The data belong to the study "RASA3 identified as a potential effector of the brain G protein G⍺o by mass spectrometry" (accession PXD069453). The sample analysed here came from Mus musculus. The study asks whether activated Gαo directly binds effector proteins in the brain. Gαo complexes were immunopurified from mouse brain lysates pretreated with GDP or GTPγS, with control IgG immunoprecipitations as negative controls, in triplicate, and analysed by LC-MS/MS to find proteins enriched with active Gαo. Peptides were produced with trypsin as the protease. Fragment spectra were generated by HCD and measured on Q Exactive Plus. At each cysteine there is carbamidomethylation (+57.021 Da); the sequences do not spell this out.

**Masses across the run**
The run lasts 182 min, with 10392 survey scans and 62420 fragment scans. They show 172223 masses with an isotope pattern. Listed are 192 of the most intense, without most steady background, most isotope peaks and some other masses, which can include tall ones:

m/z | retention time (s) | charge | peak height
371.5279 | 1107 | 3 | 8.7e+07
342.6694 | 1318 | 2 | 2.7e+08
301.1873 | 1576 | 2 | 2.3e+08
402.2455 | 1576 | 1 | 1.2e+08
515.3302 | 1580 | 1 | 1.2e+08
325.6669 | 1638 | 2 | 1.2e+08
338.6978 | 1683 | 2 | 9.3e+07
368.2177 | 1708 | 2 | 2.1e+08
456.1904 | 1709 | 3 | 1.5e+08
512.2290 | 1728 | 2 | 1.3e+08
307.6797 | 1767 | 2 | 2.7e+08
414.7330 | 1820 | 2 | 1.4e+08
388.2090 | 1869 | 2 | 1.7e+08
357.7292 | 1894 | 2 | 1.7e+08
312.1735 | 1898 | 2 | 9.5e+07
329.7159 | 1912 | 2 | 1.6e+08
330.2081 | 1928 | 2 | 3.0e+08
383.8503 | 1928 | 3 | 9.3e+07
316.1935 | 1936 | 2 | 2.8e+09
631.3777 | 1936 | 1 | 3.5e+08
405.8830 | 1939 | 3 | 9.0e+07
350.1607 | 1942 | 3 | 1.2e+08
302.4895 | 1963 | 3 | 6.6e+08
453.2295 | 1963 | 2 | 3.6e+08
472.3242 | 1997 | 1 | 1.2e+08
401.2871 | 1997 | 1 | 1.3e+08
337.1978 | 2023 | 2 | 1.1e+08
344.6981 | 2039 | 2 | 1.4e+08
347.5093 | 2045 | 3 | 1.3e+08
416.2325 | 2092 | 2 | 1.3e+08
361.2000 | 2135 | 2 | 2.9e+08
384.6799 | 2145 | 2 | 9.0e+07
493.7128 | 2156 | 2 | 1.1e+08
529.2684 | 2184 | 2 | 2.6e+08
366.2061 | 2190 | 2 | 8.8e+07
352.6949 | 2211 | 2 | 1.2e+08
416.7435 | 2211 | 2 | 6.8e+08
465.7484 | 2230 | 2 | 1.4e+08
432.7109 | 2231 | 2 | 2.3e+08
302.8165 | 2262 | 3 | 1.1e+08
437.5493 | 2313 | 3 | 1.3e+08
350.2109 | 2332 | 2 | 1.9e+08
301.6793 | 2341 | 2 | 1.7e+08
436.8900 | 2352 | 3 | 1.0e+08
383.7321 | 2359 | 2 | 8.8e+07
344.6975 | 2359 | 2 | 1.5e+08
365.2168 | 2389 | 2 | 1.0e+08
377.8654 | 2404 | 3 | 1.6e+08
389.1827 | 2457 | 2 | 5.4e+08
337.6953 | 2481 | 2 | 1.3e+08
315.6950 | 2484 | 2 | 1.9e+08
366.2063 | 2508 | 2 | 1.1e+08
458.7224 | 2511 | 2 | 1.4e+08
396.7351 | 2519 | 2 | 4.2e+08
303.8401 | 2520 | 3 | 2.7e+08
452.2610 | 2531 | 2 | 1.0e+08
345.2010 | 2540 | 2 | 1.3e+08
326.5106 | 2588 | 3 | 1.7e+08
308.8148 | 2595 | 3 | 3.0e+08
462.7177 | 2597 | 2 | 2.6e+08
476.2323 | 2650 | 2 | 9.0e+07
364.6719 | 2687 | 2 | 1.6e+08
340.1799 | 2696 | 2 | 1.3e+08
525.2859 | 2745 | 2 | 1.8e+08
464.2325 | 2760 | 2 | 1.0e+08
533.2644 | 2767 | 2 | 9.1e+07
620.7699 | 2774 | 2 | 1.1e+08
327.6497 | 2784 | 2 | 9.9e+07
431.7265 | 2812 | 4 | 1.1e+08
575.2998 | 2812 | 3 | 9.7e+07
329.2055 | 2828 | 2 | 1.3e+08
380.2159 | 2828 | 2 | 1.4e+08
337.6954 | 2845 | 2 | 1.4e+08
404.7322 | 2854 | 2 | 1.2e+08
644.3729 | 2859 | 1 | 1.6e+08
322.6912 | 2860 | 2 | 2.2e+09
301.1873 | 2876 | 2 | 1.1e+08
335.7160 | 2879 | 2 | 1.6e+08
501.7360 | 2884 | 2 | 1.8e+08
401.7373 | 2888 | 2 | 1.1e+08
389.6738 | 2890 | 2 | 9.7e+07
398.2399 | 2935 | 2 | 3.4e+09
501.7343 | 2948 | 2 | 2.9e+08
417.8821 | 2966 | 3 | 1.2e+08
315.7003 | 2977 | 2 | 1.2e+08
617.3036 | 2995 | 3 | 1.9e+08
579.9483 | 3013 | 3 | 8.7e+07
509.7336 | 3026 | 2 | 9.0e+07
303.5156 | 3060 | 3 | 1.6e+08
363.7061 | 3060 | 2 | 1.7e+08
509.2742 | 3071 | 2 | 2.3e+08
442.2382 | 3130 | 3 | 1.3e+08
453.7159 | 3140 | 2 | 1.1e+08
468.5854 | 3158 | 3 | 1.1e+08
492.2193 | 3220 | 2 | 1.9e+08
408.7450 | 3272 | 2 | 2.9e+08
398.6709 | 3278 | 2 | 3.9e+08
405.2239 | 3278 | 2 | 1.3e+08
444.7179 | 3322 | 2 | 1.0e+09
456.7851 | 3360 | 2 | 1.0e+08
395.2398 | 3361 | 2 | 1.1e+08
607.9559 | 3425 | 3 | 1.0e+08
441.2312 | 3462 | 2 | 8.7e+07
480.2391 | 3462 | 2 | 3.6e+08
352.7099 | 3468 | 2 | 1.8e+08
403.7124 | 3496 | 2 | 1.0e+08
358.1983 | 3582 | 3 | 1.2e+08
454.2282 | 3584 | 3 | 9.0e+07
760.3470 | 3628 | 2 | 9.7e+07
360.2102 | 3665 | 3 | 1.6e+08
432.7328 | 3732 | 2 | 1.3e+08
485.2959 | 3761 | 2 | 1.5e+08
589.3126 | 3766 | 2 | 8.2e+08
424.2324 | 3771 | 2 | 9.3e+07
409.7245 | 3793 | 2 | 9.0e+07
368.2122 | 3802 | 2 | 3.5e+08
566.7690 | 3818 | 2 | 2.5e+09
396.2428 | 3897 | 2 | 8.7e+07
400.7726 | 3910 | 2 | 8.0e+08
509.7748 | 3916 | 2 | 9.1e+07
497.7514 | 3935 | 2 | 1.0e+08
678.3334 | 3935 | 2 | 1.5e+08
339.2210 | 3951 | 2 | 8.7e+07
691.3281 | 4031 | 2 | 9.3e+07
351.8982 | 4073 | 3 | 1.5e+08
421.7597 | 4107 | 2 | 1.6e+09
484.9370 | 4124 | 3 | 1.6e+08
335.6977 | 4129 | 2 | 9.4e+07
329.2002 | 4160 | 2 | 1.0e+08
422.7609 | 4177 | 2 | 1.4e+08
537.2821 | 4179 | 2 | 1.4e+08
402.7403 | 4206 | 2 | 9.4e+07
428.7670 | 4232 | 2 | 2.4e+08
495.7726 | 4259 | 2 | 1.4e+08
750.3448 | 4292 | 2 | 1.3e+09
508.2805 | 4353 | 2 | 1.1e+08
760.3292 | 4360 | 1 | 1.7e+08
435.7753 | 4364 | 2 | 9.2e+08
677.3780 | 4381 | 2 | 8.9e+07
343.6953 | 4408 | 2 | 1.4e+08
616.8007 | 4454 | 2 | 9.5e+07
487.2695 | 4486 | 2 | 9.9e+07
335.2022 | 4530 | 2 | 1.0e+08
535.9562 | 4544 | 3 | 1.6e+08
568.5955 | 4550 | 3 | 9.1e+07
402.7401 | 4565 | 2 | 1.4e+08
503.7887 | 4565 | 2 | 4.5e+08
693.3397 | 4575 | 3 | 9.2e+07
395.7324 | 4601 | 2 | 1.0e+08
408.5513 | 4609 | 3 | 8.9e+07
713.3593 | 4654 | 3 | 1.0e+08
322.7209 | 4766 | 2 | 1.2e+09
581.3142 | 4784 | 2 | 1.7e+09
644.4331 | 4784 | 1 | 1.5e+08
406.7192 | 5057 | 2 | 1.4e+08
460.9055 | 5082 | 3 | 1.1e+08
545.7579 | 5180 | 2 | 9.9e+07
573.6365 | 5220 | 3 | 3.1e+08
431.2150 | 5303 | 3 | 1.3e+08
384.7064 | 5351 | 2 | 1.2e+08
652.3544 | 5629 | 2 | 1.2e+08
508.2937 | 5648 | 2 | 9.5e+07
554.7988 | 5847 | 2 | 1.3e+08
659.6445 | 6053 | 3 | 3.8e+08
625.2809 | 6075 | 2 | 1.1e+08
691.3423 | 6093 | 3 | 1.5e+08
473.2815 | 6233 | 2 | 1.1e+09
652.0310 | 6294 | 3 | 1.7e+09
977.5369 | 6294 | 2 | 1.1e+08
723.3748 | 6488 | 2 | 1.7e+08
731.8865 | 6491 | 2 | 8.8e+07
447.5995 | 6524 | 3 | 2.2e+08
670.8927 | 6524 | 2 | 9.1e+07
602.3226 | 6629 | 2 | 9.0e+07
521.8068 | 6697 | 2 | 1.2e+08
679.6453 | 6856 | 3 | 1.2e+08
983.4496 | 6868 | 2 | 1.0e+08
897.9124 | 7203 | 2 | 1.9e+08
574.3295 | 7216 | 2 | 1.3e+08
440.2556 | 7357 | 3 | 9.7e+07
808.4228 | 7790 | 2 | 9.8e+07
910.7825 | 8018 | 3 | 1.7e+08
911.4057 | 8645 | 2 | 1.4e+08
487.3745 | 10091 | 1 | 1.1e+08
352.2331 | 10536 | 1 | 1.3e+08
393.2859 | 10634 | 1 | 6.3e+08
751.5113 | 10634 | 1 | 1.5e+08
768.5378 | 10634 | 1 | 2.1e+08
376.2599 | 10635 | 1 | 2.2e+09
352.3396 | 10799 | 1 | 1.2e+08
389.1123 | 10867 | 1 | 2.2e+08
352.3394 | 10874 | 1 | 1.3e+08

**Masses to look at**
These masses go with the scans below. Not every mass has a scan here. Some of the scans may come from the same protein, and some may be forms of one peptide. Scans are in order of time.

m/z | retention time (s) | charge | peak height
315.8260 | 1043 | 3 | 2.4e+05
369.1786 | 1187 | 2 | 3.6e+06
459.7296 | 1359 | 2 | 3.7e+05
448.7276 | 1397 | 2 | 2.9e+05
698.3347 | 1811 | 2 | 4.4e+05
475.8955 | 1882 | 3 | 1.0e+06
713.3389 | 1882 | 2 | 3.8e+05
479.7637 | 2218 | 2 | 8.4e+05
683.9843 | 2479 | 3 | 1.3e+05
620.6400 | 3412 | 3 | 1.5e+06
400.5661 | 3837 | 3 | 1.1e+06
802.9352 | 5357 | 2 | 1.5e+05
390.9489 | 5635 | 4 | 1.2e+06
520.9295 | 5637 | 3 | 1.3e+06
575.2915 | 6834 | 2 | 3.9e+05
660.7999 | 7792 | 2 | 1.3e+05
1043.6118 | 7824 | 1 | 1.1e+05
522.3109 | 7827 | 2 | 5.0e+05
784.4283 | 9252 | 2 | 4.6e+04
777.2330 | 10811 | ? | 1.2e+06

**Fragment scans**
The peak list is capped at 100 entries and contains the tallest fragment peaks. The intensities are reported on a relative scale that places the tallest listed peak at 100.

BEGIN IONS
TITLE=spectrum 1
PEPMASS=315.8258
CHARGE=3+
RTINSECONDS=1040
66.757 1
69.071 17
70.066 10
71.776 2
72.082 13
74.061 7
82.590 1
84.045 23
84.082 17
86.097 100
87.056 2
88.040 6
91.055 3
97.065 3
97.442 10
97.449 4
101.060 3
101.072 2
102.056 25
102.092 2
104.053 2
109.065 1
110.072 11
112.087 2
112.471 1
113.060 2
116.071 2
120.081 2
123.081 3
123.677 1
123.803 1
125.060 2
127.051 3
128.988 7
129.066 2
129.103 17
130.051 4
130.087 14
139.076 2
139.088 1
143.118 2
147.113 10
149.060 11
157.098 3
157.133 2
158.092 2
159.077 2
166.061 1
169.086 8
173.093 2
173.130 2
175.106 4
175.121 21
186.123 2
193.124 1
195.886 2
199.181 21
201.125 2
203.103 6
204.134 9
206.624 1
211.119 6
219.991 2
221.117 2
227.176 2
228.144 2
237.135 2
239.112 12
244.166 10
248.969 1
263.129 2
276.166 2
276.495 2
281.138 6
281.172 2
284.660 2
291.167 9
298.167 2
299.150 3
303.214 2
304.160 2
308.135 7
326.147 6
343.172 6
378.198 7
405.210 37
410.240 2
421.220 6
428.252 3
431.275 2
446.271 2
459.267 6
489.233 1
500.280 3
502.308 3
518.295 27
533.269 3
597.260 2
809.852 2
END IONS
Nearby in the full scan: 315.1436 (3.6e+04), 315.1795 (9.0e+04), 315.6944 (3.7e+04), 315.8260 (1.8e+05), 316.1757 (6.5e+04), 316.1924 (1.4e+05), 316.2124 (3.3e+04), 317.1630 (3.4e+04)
Matched peaks:
y1: 147.113
y1++: 74.061
y2: 204.134
y3: 291.167
y4: 378.198
b2: 239.112
b3: 326.147
y1-H2O: 129.103
y1-NH3: 130.087
y2-H2O: 186.123
y5-H2O: 489.233
b3-H2O: 308.135
b4-H2O: 421.220
a2: 211.119
immonium E-H2O: 84.045
immonium K-NH3: 84.082
immonium L/I: 86.097
immonium E: 102.056
immonium H: 110.072
Assignment: THSIESSGK
ID confidence: very high

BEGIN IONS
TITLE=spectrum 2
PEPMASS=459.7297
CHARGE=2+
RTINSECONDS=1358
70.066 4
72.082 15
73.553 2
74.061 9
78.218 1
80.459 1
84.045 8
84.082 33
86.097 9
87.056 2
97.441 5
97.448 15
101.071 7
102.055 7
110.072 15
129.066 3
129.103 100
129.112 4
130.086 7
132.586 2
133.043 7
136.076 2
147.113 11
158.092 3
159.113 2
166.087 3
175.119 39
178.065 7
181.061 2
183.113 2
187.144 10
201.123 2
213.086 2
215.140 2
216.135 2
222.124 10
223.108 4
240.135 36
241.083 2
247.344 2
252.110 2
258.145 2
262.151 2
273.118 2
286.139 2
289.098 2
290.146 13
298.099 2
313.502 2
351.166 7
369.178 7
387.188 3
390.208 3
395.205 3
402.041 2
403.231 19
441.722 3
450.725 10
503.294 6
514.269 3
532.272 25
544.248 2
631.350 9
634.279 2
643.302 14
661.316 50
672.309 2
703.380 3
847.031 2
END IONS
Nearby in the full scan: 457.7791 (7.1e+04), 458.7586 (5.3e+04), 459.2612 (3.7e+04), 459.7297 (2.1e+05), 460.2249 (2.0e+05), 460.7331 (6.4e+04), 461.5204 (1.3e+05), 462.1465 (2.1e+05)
Matched peaks:
y1: 175.119
y2: 290.146
y3: 403.231
y4: 532.272
y5: 661.316
y6++: 395.205
b2: 258.145
b3: 387.188
y1-NH3: 158.092
y2-NH3: 273.118
y5-H2O: 643.302
b2-H2O: 240.135
b3-H2O: 369.178
a1: 102.055
precursor-H2O++: 450.725
immonium E-H2O: 84.045
immonium K-NH3: 84.082
immonium L/I: 86.097
immonium R: 129.112
Assignment: EKEELDR
ID confidence: very high

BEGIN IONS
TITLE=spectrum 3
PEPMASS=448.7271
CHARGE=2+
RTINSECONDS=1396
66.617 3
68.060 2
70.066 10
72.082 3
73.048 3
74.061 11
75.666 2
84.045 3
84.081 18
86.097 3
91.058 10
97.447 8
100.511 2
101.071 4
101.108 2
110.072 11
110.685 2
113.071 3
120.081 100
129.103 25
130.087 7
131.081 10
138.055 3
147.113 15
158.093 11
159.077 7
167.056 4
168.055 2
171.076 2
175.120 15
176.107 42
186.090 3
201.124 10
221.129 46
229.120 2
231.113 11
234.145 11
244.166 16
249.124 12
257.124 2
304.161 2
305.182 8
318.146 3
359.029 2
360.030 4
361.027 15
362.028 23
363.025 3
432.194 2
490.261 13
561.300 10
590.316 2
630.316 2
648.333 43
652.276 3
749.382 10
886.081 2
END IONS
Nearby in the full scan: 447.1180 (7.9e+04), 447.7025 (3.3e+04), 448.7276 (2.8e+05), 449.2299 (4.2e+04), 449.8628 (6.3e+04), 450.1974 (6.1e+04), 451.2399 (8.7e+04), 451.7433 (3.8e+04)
Matched peaks:
y1: 147.113
y2: 234.145
y3: 305.182
y5: 490.261
y6: 561.300
y7: 648.333
y8: 749.382
b2: 249.124
y1-H2O: 129.103
y1-NH3: 130.087
y7-H2O: 630.316
b2-H2O: 231.113
b3-H2O: 318.146
a2: 221.129
SA-CO internal: 131.081
SA internal: 159.077
AGQ internal: 257.124
immonium T: 74.061
immonium Q-NH3: 84.045
immonium K-NH3: 84.081
immonium Q: 101.071
immonium K: 101.108
immonium F: 120.081
Assignment: FTSAGQASK
ID confidence: very high

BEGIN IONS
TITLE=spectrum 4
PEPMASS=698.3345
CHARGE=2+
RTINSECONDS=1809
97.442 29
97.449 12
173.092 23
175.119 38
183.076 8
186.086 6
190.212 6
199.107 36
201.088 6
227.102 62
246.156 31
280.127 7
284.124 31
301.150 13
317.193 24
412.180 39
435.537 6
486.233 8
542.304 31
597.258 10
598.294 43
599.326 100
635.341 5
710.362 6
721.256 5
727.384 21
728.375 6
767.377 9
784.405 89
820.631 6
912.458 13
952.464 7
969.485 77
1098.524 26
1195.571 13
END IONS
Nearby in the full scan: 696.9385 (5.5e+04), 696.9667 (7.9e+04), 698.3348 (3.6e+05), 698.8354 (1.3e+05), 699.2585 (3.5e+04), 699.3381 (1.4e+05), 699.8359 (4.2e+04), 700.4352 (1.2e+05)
Matched peaks:
y1: 175.119
y2: 246.156
y3: 317.193
y5: 542.304
y6: 599.326
y7: 727.384
y8: 784.405
y9: 912.458
y10: 969.485
y11: 1098.524
y12: 1195.571
y12++: 598.294
b2: 201.088
y7-NH3: 710.362
y8-NH3: 767.377
y10-NH3: 952.464
b2-H2O: 183.076
b3-H2O: 280.127
a2: 173.092
GQ internal: 186.086
PE-CO internal: 199.107
PE internal: 227.102
PEG internal: 284.124
PEGQ internal: 412.180
PEGQGQ internal: 597.258
Assignment: EAPEGQGQGPQAAR
ID confidence: very high

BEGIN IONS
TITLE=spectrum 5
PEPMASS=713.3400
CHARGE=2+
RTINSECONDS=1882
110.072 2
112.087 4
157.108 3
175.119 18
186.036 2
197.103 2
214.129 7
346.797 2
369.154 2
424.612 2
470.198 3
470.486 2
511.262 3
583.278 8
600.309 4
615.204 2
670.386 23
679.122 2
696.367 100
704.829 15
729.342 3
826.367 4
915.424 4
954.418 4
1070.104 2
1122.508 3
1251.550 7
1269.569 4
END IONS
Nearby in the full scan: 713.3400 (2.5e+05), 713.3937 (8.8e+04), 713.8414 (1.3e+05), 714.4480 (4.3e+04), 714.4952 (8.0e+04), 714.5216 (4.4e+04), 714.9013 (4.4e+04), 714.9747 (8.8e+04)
Matched peaks:
y1: 175.119
y6: 600.309
y7: 729.342
y9: 915.424
y13: 1269.569
b2: 214.129
b5: 511.262
b8: 826.367
b10: 954.418
b12: 1122.508
b13: 1251.550
y1-H2O: 157.108
y6-NH3: 583.278
b2-NH3: 197.103
precursor-NH3++: 704.829
immonium R-NH3: 112.087
Assignment: RGPAEGEEAGPAER
ID confidence: very high

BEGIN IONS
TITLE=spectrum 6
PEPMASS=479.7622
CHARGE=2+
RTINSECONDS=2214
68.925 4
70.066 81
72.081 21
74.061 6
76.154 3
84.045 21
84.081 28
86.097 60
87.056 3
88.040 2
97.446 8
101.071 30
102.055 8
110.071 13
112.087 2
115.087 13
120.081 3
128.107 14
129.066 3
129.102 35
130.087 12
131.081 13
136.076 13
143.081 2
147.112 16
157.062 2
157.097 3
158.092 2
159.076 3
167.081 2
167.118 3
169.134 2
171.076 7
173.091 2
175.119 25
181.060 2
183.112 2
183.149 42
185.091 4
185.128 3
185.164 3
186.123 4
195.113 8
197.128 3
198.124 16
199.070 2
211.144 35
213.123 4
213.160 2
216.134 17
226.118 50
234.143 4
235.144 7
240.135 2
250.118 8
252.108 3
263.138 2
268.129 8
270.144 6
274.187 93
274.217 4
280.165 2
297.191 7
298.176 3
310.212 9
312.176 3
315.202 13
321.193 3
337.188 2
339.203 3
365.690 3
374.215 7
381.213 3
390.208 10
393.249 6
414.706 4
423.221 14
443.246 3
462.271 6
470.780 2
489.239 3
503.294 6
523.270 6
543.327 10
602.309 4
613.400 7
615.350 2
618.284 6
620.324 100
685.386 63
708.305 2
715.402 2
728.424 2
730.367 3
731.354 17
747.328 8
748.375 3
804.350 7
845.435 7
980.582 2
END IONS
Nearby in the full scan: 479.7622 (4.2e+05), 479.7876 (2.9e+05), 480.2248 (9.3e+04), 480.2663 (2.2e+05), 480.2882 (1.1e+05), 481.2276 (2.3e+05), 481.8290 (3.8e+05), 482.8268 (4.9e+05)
Matched peaks:
y1: 147.112
y2: 234.143
y5: 523.270
y6: 620.324
y7: 748.375
y8: 845.435
y8++: 423.221
b2: 211.144
b3: 339.203
y1-H2O: 129.102
y1-NH3: 130.087
y2-H2O: 216.134
y6-H2O: 602.309
y7-H2O: 730.367
y7-NH3: 731.354
y7-H2O++: 365.690
y8-NH3++: 414.706
b3-H2O: 321.193
a2: 183.149
immonium P: 70.066
immonium T: 74.061
immonium Q-NH3: 84.045
immonium K-NH3: 84.081
immonium L/I: 86.097
immonium Q: 101.071
Assignment: LPQPSTTSK
ID confidence: very high

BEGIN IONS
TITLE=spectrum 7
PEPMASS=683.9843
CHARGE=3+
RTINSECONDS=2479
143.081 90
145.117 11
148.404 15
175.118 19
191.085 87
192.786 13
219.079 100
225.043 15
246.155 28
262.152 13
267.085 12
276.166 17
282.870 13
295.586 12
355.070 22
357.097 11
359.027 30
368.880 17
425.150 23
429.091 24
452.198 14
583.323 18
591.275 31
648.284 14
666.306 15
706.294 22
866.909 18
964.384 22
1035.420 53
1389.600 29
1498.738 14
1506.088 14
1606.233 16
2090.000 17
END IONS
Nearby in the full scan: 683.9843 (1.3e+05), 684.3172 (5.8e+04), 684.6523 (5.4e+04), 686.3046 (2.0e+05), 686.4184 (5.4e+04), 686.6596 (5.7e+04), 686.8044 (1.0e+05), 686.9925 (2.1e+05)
Matched peaks:
y1: 175.118
y2: 246.155
y5: 591.275
y6: 706.294
y8: 964.384
y9: 1035.420
y12: 1389.600
y15++: 866.909
b2: 219.079
a2: 191.085
Assignment: SMVNTKPEKAEEDSEEAR
ID confidence: very high

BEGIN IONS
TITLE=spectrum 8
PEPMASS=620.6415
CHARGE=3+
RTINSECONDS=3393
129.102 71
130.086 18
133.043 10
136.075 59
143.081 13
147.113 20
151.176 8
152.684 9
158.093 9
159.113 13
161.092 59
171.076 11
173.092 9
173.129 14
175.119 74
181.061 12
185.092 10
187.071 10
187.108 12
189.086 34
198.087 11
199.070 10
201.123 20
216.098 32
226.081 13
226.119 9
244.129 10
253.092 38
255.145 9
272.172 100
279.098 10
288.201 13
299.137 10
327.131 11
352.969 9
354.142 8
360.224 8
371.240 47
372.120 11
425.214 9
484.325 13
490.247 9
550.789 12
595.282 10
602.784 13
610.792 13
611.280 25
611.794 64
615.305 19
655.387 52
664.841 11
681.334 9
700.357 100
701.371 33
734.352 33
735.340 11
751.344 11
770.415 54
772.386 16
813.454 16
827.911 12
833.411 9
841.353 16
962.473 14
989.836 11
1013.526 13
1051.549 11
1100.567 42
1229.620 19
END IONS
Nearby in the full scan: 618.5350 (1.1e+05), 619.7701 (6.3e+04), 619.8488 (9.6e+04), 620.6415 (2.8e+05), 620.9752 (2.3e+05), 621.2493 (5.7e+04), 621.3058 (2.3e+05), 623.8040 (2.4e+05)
Matched peaks:
y1: 175.119
y2: 272.172
y3: 371.240
y4: 484.325
y6: 655.387
y7: 770.415
y9: 1013.526
y10: 1100.567
y10++: 550.789
y11: 1229.620
y11++: 615.305
y12++: 664.841
y14++: 772.386
b2: 189.086
y1-NH3: 158.093
y2-NH3: 255.145
y15-NH3++: 827.911
b2-H2O: 171.076
b3-H2O: 299.137
a2: 161.092
TV-CO internal: 173.129
SQ-H2O internal: 198.087
TV internal: 201.123
SQ internal: 216.098
DK internal: 244.129
Assignment: TSQNTVESDKDGNLVPR
ID confidence: very high

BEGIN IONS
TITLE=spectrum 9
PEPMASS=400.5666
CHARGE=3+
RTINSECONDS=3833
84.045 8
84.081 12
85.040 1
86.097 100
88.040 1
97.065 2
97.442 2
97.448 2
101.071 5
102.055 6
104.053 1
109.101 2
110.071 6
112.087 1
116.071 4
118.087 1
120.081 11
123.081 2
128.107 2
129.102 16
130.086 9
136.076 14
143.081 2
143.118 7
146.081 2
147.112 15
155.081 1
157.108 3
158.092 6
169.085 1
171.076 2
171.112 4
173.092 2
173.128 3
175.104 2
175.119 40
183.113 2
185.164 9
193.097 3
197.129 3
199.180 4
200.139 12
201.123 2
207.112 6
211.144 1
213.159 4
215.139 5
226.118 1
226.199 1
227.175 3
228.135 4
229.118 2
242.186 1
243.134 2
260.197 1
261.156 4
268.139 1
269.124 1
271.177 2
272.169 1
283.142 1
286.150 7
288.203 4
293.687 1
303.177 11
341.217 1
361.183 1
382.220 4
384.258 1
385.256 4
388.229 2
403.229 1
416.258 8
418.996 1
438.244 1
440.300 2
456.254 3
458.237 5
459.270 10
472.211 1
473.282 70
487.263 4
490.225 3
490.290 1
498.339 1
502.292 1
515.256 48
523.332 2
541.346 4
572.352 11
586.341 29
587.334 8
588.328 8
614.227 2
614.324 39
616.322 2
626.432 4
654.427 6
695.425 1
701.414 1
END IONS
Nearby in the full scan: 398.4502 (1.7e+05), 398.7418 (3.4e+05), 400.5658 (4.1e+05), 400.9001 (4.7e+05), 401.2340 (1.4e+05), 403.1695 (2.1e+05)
Matched peaks:
y1: 175.119
y2: 303.177
y3: 416.258
y4: 473.282
y5++: 293.687
b4: 458.237
b5: 515.256
b6: 614.324
y1-H2O: 157.108
y1-NH3: 158.092
y2-NH3: 286.150
y4-NH3: 456.254
a5: 487.263
LG-CO internal: 143.118
AT-H2O internal: 155.081
LG internal: 171.112
AT internal: 173.092
VL-CO internal: 185.164
VL internal: 213.159
immonium E-H2O: 84.045
immonium L/I: 86.097
immonium Q: 101.071
immonium E: 102.055
immonium R-NH3: 112.087
Assignment: RATEGVLGLQR
ID confidence: very high

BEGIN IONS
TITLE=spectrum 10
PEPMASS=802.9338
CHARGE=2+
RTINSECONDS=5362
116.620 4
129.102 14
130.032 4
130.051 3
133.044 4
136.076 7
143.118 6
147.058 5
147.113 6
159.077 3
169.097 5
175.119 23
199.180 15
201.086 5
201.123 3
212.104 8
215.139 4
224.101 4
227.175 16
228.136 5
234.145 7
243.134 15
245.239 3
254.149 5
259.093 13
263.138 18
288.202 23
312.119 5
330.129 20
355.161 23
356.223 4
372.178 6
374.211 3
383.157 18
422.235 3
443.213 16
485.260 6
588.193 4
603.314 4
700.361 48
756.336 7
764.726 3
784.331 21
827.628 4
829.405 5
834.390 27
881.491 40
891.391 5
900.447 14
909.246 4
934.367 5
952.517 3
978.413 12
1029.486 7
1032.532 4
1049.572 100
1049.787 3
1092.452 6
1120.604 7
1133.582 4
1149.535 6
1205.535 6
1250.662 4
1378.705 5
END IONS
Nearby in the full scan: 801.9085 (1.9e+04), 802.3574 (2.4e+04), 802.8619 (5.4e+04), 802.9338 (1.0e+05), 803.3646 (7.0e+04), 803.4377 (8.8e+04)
Matched peaks:
y1: 175.119
y8: 881.491
y9: 952.517
y10: 1049.572
y11: 1120.604
y13: 1378.705
b2: 227.175
b3: 356.223
b4: 485.260
y10-NH3: 1032.532
a2: 199.180
EEA-H2O internal: 312.119
EEA internal: 330.129
IEE internal: 372.178
IEEA internal: 443.213
Assignment: IIEEAPAPGINPEVR
ID confidence: very high

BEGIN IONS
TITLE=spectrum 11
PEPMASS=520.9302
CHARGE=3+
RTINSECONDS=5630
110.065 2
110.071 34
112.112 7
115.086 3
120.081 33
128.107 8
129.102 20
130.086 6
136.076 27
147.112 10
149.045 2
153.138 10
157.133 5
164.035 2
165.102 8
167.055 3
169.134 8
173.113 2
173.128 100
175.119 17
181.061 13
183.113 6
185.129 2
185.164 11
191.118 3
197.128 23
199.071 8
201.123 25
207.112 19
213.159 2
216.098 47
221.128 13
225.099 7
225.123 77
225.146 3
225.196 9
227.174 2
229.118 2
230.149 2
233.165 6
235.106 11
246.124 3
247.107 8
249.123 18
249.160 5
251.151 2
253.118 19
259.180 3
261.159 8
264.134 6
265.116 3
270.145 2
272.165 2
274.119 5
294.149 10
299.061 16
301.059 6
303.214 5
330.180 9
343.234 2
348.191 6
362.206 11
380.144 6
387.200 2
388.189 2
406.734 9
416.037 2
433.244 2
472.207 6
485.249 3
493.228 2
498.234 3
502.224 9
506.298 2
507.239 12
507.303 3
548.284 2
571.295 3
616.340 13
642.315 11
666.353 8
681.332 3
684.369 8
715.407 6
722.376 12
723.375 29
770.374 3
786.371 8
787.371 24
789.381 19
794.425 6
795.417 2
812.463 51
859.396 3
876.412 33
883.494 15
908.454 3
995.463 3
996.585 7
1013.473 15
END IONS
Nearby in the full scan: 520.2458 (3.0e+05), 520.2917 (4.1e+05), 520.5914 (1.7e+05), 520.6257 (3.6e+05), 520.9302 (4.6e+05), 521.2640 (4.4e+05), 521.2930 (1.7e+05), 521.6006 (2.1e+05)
Matched peaks:
y1: 175.119
y3: 472.207
y5: 642.315
y6: 789.381
y7: 876.412
y8: 1013.473
y8++: 507.239
b2: 201.123
y8-H2O: 995.463
y8-H2O++: 498.234
b2-H2O: 183.113
a2: 173.128
LAY internal: 348.191
AYIH internal: 485.249
immonium H: 110.071
immonium F: 120.081
immonium Y: 136.076
Assignment: SLAYIHSFGICHR
ID confidence: very high

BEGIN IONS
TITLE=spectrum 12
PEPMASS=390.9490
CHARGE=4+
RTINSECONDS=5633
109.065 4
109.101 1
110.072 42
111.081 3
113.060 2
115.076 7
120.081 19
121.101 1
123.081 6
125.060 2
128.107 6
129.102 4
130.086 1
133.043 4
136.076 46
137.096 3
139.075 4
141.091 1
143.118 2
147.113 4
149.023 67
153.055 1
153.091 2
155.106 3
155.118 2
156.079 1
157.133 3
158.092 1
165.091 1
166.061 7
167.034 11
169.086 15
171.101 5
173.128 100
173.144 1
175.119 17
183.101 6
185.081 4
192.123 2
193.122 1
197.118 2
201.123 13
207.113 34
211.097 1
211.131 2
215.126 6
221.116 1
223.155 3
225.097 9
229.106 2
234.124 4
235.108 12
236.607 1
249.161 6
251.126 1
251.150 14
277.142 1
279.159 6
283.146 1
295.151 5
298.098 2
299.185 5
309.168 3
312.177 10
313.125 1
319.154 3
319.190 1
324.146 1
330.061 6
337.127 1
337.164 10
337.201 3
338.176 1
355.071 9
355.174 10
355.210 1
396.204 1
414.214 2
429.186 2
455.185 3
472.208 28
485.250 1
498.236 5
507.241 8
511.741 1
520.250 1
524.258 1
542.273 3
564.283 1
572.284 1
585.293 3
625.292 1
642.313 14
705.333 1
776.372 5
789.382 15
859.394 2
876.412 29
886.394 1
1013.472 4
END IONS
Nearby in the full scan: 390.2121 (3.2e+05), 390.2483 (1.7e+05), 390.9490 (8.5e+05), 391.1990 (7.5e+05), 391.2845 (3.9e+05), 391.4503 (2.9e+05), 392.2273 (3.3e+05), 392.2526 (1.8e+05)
Same neutral mass as scan 11, in a different charge state and at about the same time. Recurring here: that scan's b2, y1, y3, y5, y6, y7, y8 and y8++.
Matched peaks:
y1: 175.119
y2: 312.177
y3: 472.208
y3++: 236.607
y4: 585.293
y5: 642.313
y6: 789.382
y7: 876.412
y8: 1013.472
y8++: 507.241
b2: 201.123
y1-NH3: 158.092
y2-NH3: 295.151
y3-NH3: 455.185
y5-NH3: 625.292
y7-NH3: 859.394
y8-H2O++: 498.236
a2: 173.128
AY-CO internal: 207.113
IH-CO internal: 223.155
HS internal: 225.097
AY internal: 235.108
IH internal: 251.150
CH internal: 298.098
YIH internal: 414.214
HSFG internal: 429.186
AYIH internal: 485.250
immonium H: 110.072
immonium F: 120.081
immonium C(cam): 133.043
immonium Y: 136.076
Assignment: SLAYIHSFGICHR
ID confidence: very high

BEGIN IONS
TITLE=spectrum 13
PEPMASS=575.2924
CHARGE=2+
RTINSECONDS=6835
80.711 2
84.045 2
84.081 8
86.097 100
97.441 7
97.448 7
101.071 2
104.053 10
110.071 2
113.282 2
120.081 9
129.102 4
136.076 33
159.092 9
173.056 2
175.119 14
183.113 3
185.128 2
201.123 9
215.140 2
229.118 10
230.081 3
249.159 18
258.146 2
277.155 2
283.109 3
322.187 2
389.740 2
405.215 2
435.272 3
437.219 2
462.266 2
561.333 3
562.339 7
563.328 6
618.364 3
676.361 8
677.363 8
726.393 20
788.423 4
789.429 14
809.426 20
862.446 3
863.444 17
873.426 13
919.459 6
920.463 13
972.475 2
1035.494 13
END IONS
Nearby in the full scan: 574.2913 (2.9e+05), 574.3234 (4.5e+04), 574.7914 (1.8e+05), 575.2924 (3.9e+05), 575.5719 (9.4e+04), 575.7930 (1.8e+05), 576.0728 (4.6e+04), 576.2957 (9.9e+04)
Matched peaks:
y1: 175.119
y2: 322.187
y3: 435.272
y4: 563.328
y5: 726.393
y6: 873.426
y6++: 437.219
b2: 277.155
y6-CH4SO: 809.426
y6-CH4SO++: 405.215
a2: 249.159
immonium Q-NH3: 84.045
immonium L/I: 86.097
immonium Q: 101.071
immonium M: 104.053
immonium F: 120.081
immonium Y: 136.076
Assignment: LYM[Oxidation]YQLFR
ID confidence: very high

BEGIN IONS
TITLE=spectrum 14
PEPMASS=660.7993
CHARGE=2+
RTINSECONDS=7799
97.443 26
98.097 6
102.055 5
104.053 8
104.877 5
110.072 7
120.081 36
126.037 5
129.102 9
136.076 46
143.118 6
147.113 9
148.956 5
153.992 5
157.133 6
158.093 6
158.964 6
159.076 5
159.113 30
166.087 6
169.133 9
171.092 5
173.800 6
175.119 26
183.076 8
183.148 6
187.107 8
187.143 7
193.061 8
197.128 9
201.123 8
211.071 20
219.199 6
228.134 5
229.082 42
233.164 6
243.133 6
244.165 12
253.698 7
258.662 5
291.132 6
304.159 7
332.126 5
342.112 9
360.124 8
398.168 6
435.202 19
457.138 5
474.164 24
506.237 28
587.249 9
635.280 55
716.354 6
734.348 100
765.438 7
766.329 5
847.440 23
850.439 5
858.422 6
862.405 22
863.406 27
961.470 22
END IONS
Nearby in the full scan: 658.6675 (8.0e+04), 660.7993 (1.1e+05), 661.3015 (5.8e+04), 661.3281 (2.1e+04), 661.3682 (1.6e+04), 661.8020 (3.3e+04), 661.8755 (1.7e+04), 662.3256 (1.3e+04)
Matched peaks:
y1: 175.119
y2: 304.159
y3: 435.202
y4: 506.237
y5: 635.280
y6: 734.348
y7: 847.440
y8: 961.470
b2: 229.082
b3: 360.124
b4: 474.164
b5: 587.249
y1-NH3: 158.093
b2-H2O: 211.071
b3-H2O: 342.112
b4-NH3: 457.138
a3: 332.126
NI internal: 228.134
immonium E: 102.055
immonium M: 104.053
Assignment: [Acetyl]-EGMNIVEAMER
ID confidence: high

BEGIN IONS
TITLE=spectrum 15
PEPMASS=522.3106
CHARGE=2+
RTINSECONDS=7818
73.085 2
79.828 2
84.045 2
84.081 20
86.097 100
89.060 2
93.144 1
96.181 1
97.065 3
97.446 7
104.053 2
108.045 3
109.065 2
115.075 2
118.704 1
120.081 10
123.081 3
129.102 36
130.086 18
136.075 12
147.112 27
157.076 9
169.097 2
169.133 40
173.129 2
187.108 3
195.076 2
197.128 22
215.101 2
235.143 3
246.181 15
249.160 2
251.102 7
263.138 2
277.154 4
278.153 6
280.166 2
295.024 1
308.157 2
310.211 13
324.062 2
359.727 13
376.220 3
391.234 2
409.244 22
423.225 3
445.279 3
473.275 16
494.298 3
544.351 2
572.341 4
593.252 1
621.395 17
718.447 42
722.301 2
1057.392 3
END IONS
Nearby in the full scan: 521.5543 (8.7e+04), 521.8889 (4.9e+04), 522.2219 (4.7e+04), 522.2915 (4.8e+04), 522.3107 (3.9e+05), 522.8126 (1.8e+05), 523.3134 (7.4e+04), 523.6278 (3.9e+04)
Matched peaks:
y1: 147.112
y2: 246.181
y3: 409.244
y5: 621.395
y6: 718.447
y6++: 359.727
b4: 423.225
y1-H2O: 129.102
y1-NH3: 130.086
y3-H2O: 391.234
b2-H2O: 195.076
b3-H2O: 308.157
a1: 84.045
PV-CO internal: 169.133
PV internal: 197.128
YV-CO internal: 235.143
IY-CO internal: 249.160
YV internal: 263.138
IY internal: 277.154
LPV internal: 310.211
VIY internal: 376.220
PVIY internal: 473.275
PVIYV internal: 572.341
immonium K-NH3: 84.081
immonium L/I: 86.097
immonium Y: 136.075
Assignment: [Gln->pyro-Glu]-QTLPVIYVK
ID confidence: very high

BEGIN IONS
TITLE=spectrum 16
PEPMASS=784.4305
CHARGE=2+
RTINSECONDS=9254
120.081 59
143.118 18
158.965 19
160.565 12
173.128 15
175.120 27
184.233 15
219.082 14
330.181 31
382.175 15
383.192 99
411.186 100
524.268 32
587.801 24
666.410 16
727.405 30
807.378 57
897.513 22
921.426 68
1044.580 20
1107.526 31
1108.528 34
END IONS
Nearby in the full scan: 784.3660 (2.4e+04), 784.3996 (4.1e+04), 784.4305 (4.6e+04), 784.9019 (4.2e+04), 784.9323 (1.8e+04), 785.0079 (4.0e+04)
Matched peaks:
y1: 175.120
y7: 727.405
y9: 897.513
y10: 1044.580
b4: 411.186
b5: 524.268
a4: 383.192
immonium F: 120.081
Assignment: [Gln->pyro-Glu]-QEGIIFIGPPSSAIR
ID confidence: moderate

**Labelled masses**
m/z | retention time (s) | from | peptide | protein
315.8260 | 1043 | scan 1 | THSIESSGK | Map2k4
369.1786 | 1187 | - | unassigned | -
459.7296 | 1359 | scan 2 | EKEELDR | Cdc37 (or a close relative)
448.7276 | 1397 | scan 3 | FTSAGQASK | Hnrnpll
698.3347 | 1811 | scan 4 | EAPEGQGQGPQAAR | Ppp1r12c
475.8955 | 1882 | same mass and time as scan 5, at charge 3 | RGPAEGEEAGPAER | Ppp1r12c
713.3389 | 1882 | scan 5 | RGPAEGEEAGPAER | Ppp1r12c
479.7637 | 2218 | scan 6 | LPQPSTTSK | Zc2hc1a
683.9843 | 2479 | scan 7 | SMVNTKPEKAEEDSEEAR | Cdc37
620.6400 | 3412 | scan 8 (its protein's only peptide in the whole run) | TSQNTVESDKDGNLVPR | Kalrn (or a close relative) (rests on one peptide)
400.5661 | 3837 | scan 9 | RATEGVLGLQR | Ppp1r12c
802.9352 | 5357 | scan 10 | IIEEAPAPGINPEVR | Mccc1
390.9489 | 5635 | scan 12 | SLAYIHSFGICHR | Gsk3b
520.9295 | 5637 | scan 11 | SLAYIHSFGICHR | Gsk3b
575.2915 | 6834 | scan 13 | LYM[Oxidation]YQLFR | Gsk3b
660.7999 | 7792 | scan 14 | [Acetyl]-EGMNIVEAMER | Ppia
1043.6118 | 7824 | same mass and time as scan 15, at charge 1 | [Gln->pyro-Glu]-QTLPVIYVK | Gsk3b
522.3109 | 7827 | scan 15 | [Gln->pyro-Glu]-QTLPVIYVK | Gsk3b
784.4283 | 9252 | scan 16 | [Gln->pyro-Glu]-QEGIIFIGPPSSAIR (uncertain) | Mccc1, if the peptide is right
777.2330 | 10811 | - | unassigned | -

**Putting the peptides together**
- Scans 2 and 7: 2 peptides of Hsp90 co-chaperone Cdc37 (Cdc37, Q61081). These scans cover residues 46-52 and 128-145 of its 379 residues. 1 of the peptides could also come from a close relative.
- Scans 4, 5 and 9: 3 peptides of Protein phosphatase 1 regulatory subunit 12C (Ppp1r12c, Q3UMT1). These scans cover residues 441-451, 610-623 and 633-646 of its 782 residues.
- Scans 11, 12, 13 and 15: 3 peptides of Glycogen synthase kinase-3 beta (Gsk3b, Q9WV60). These scans cover residues 151-180 of its 420 residues.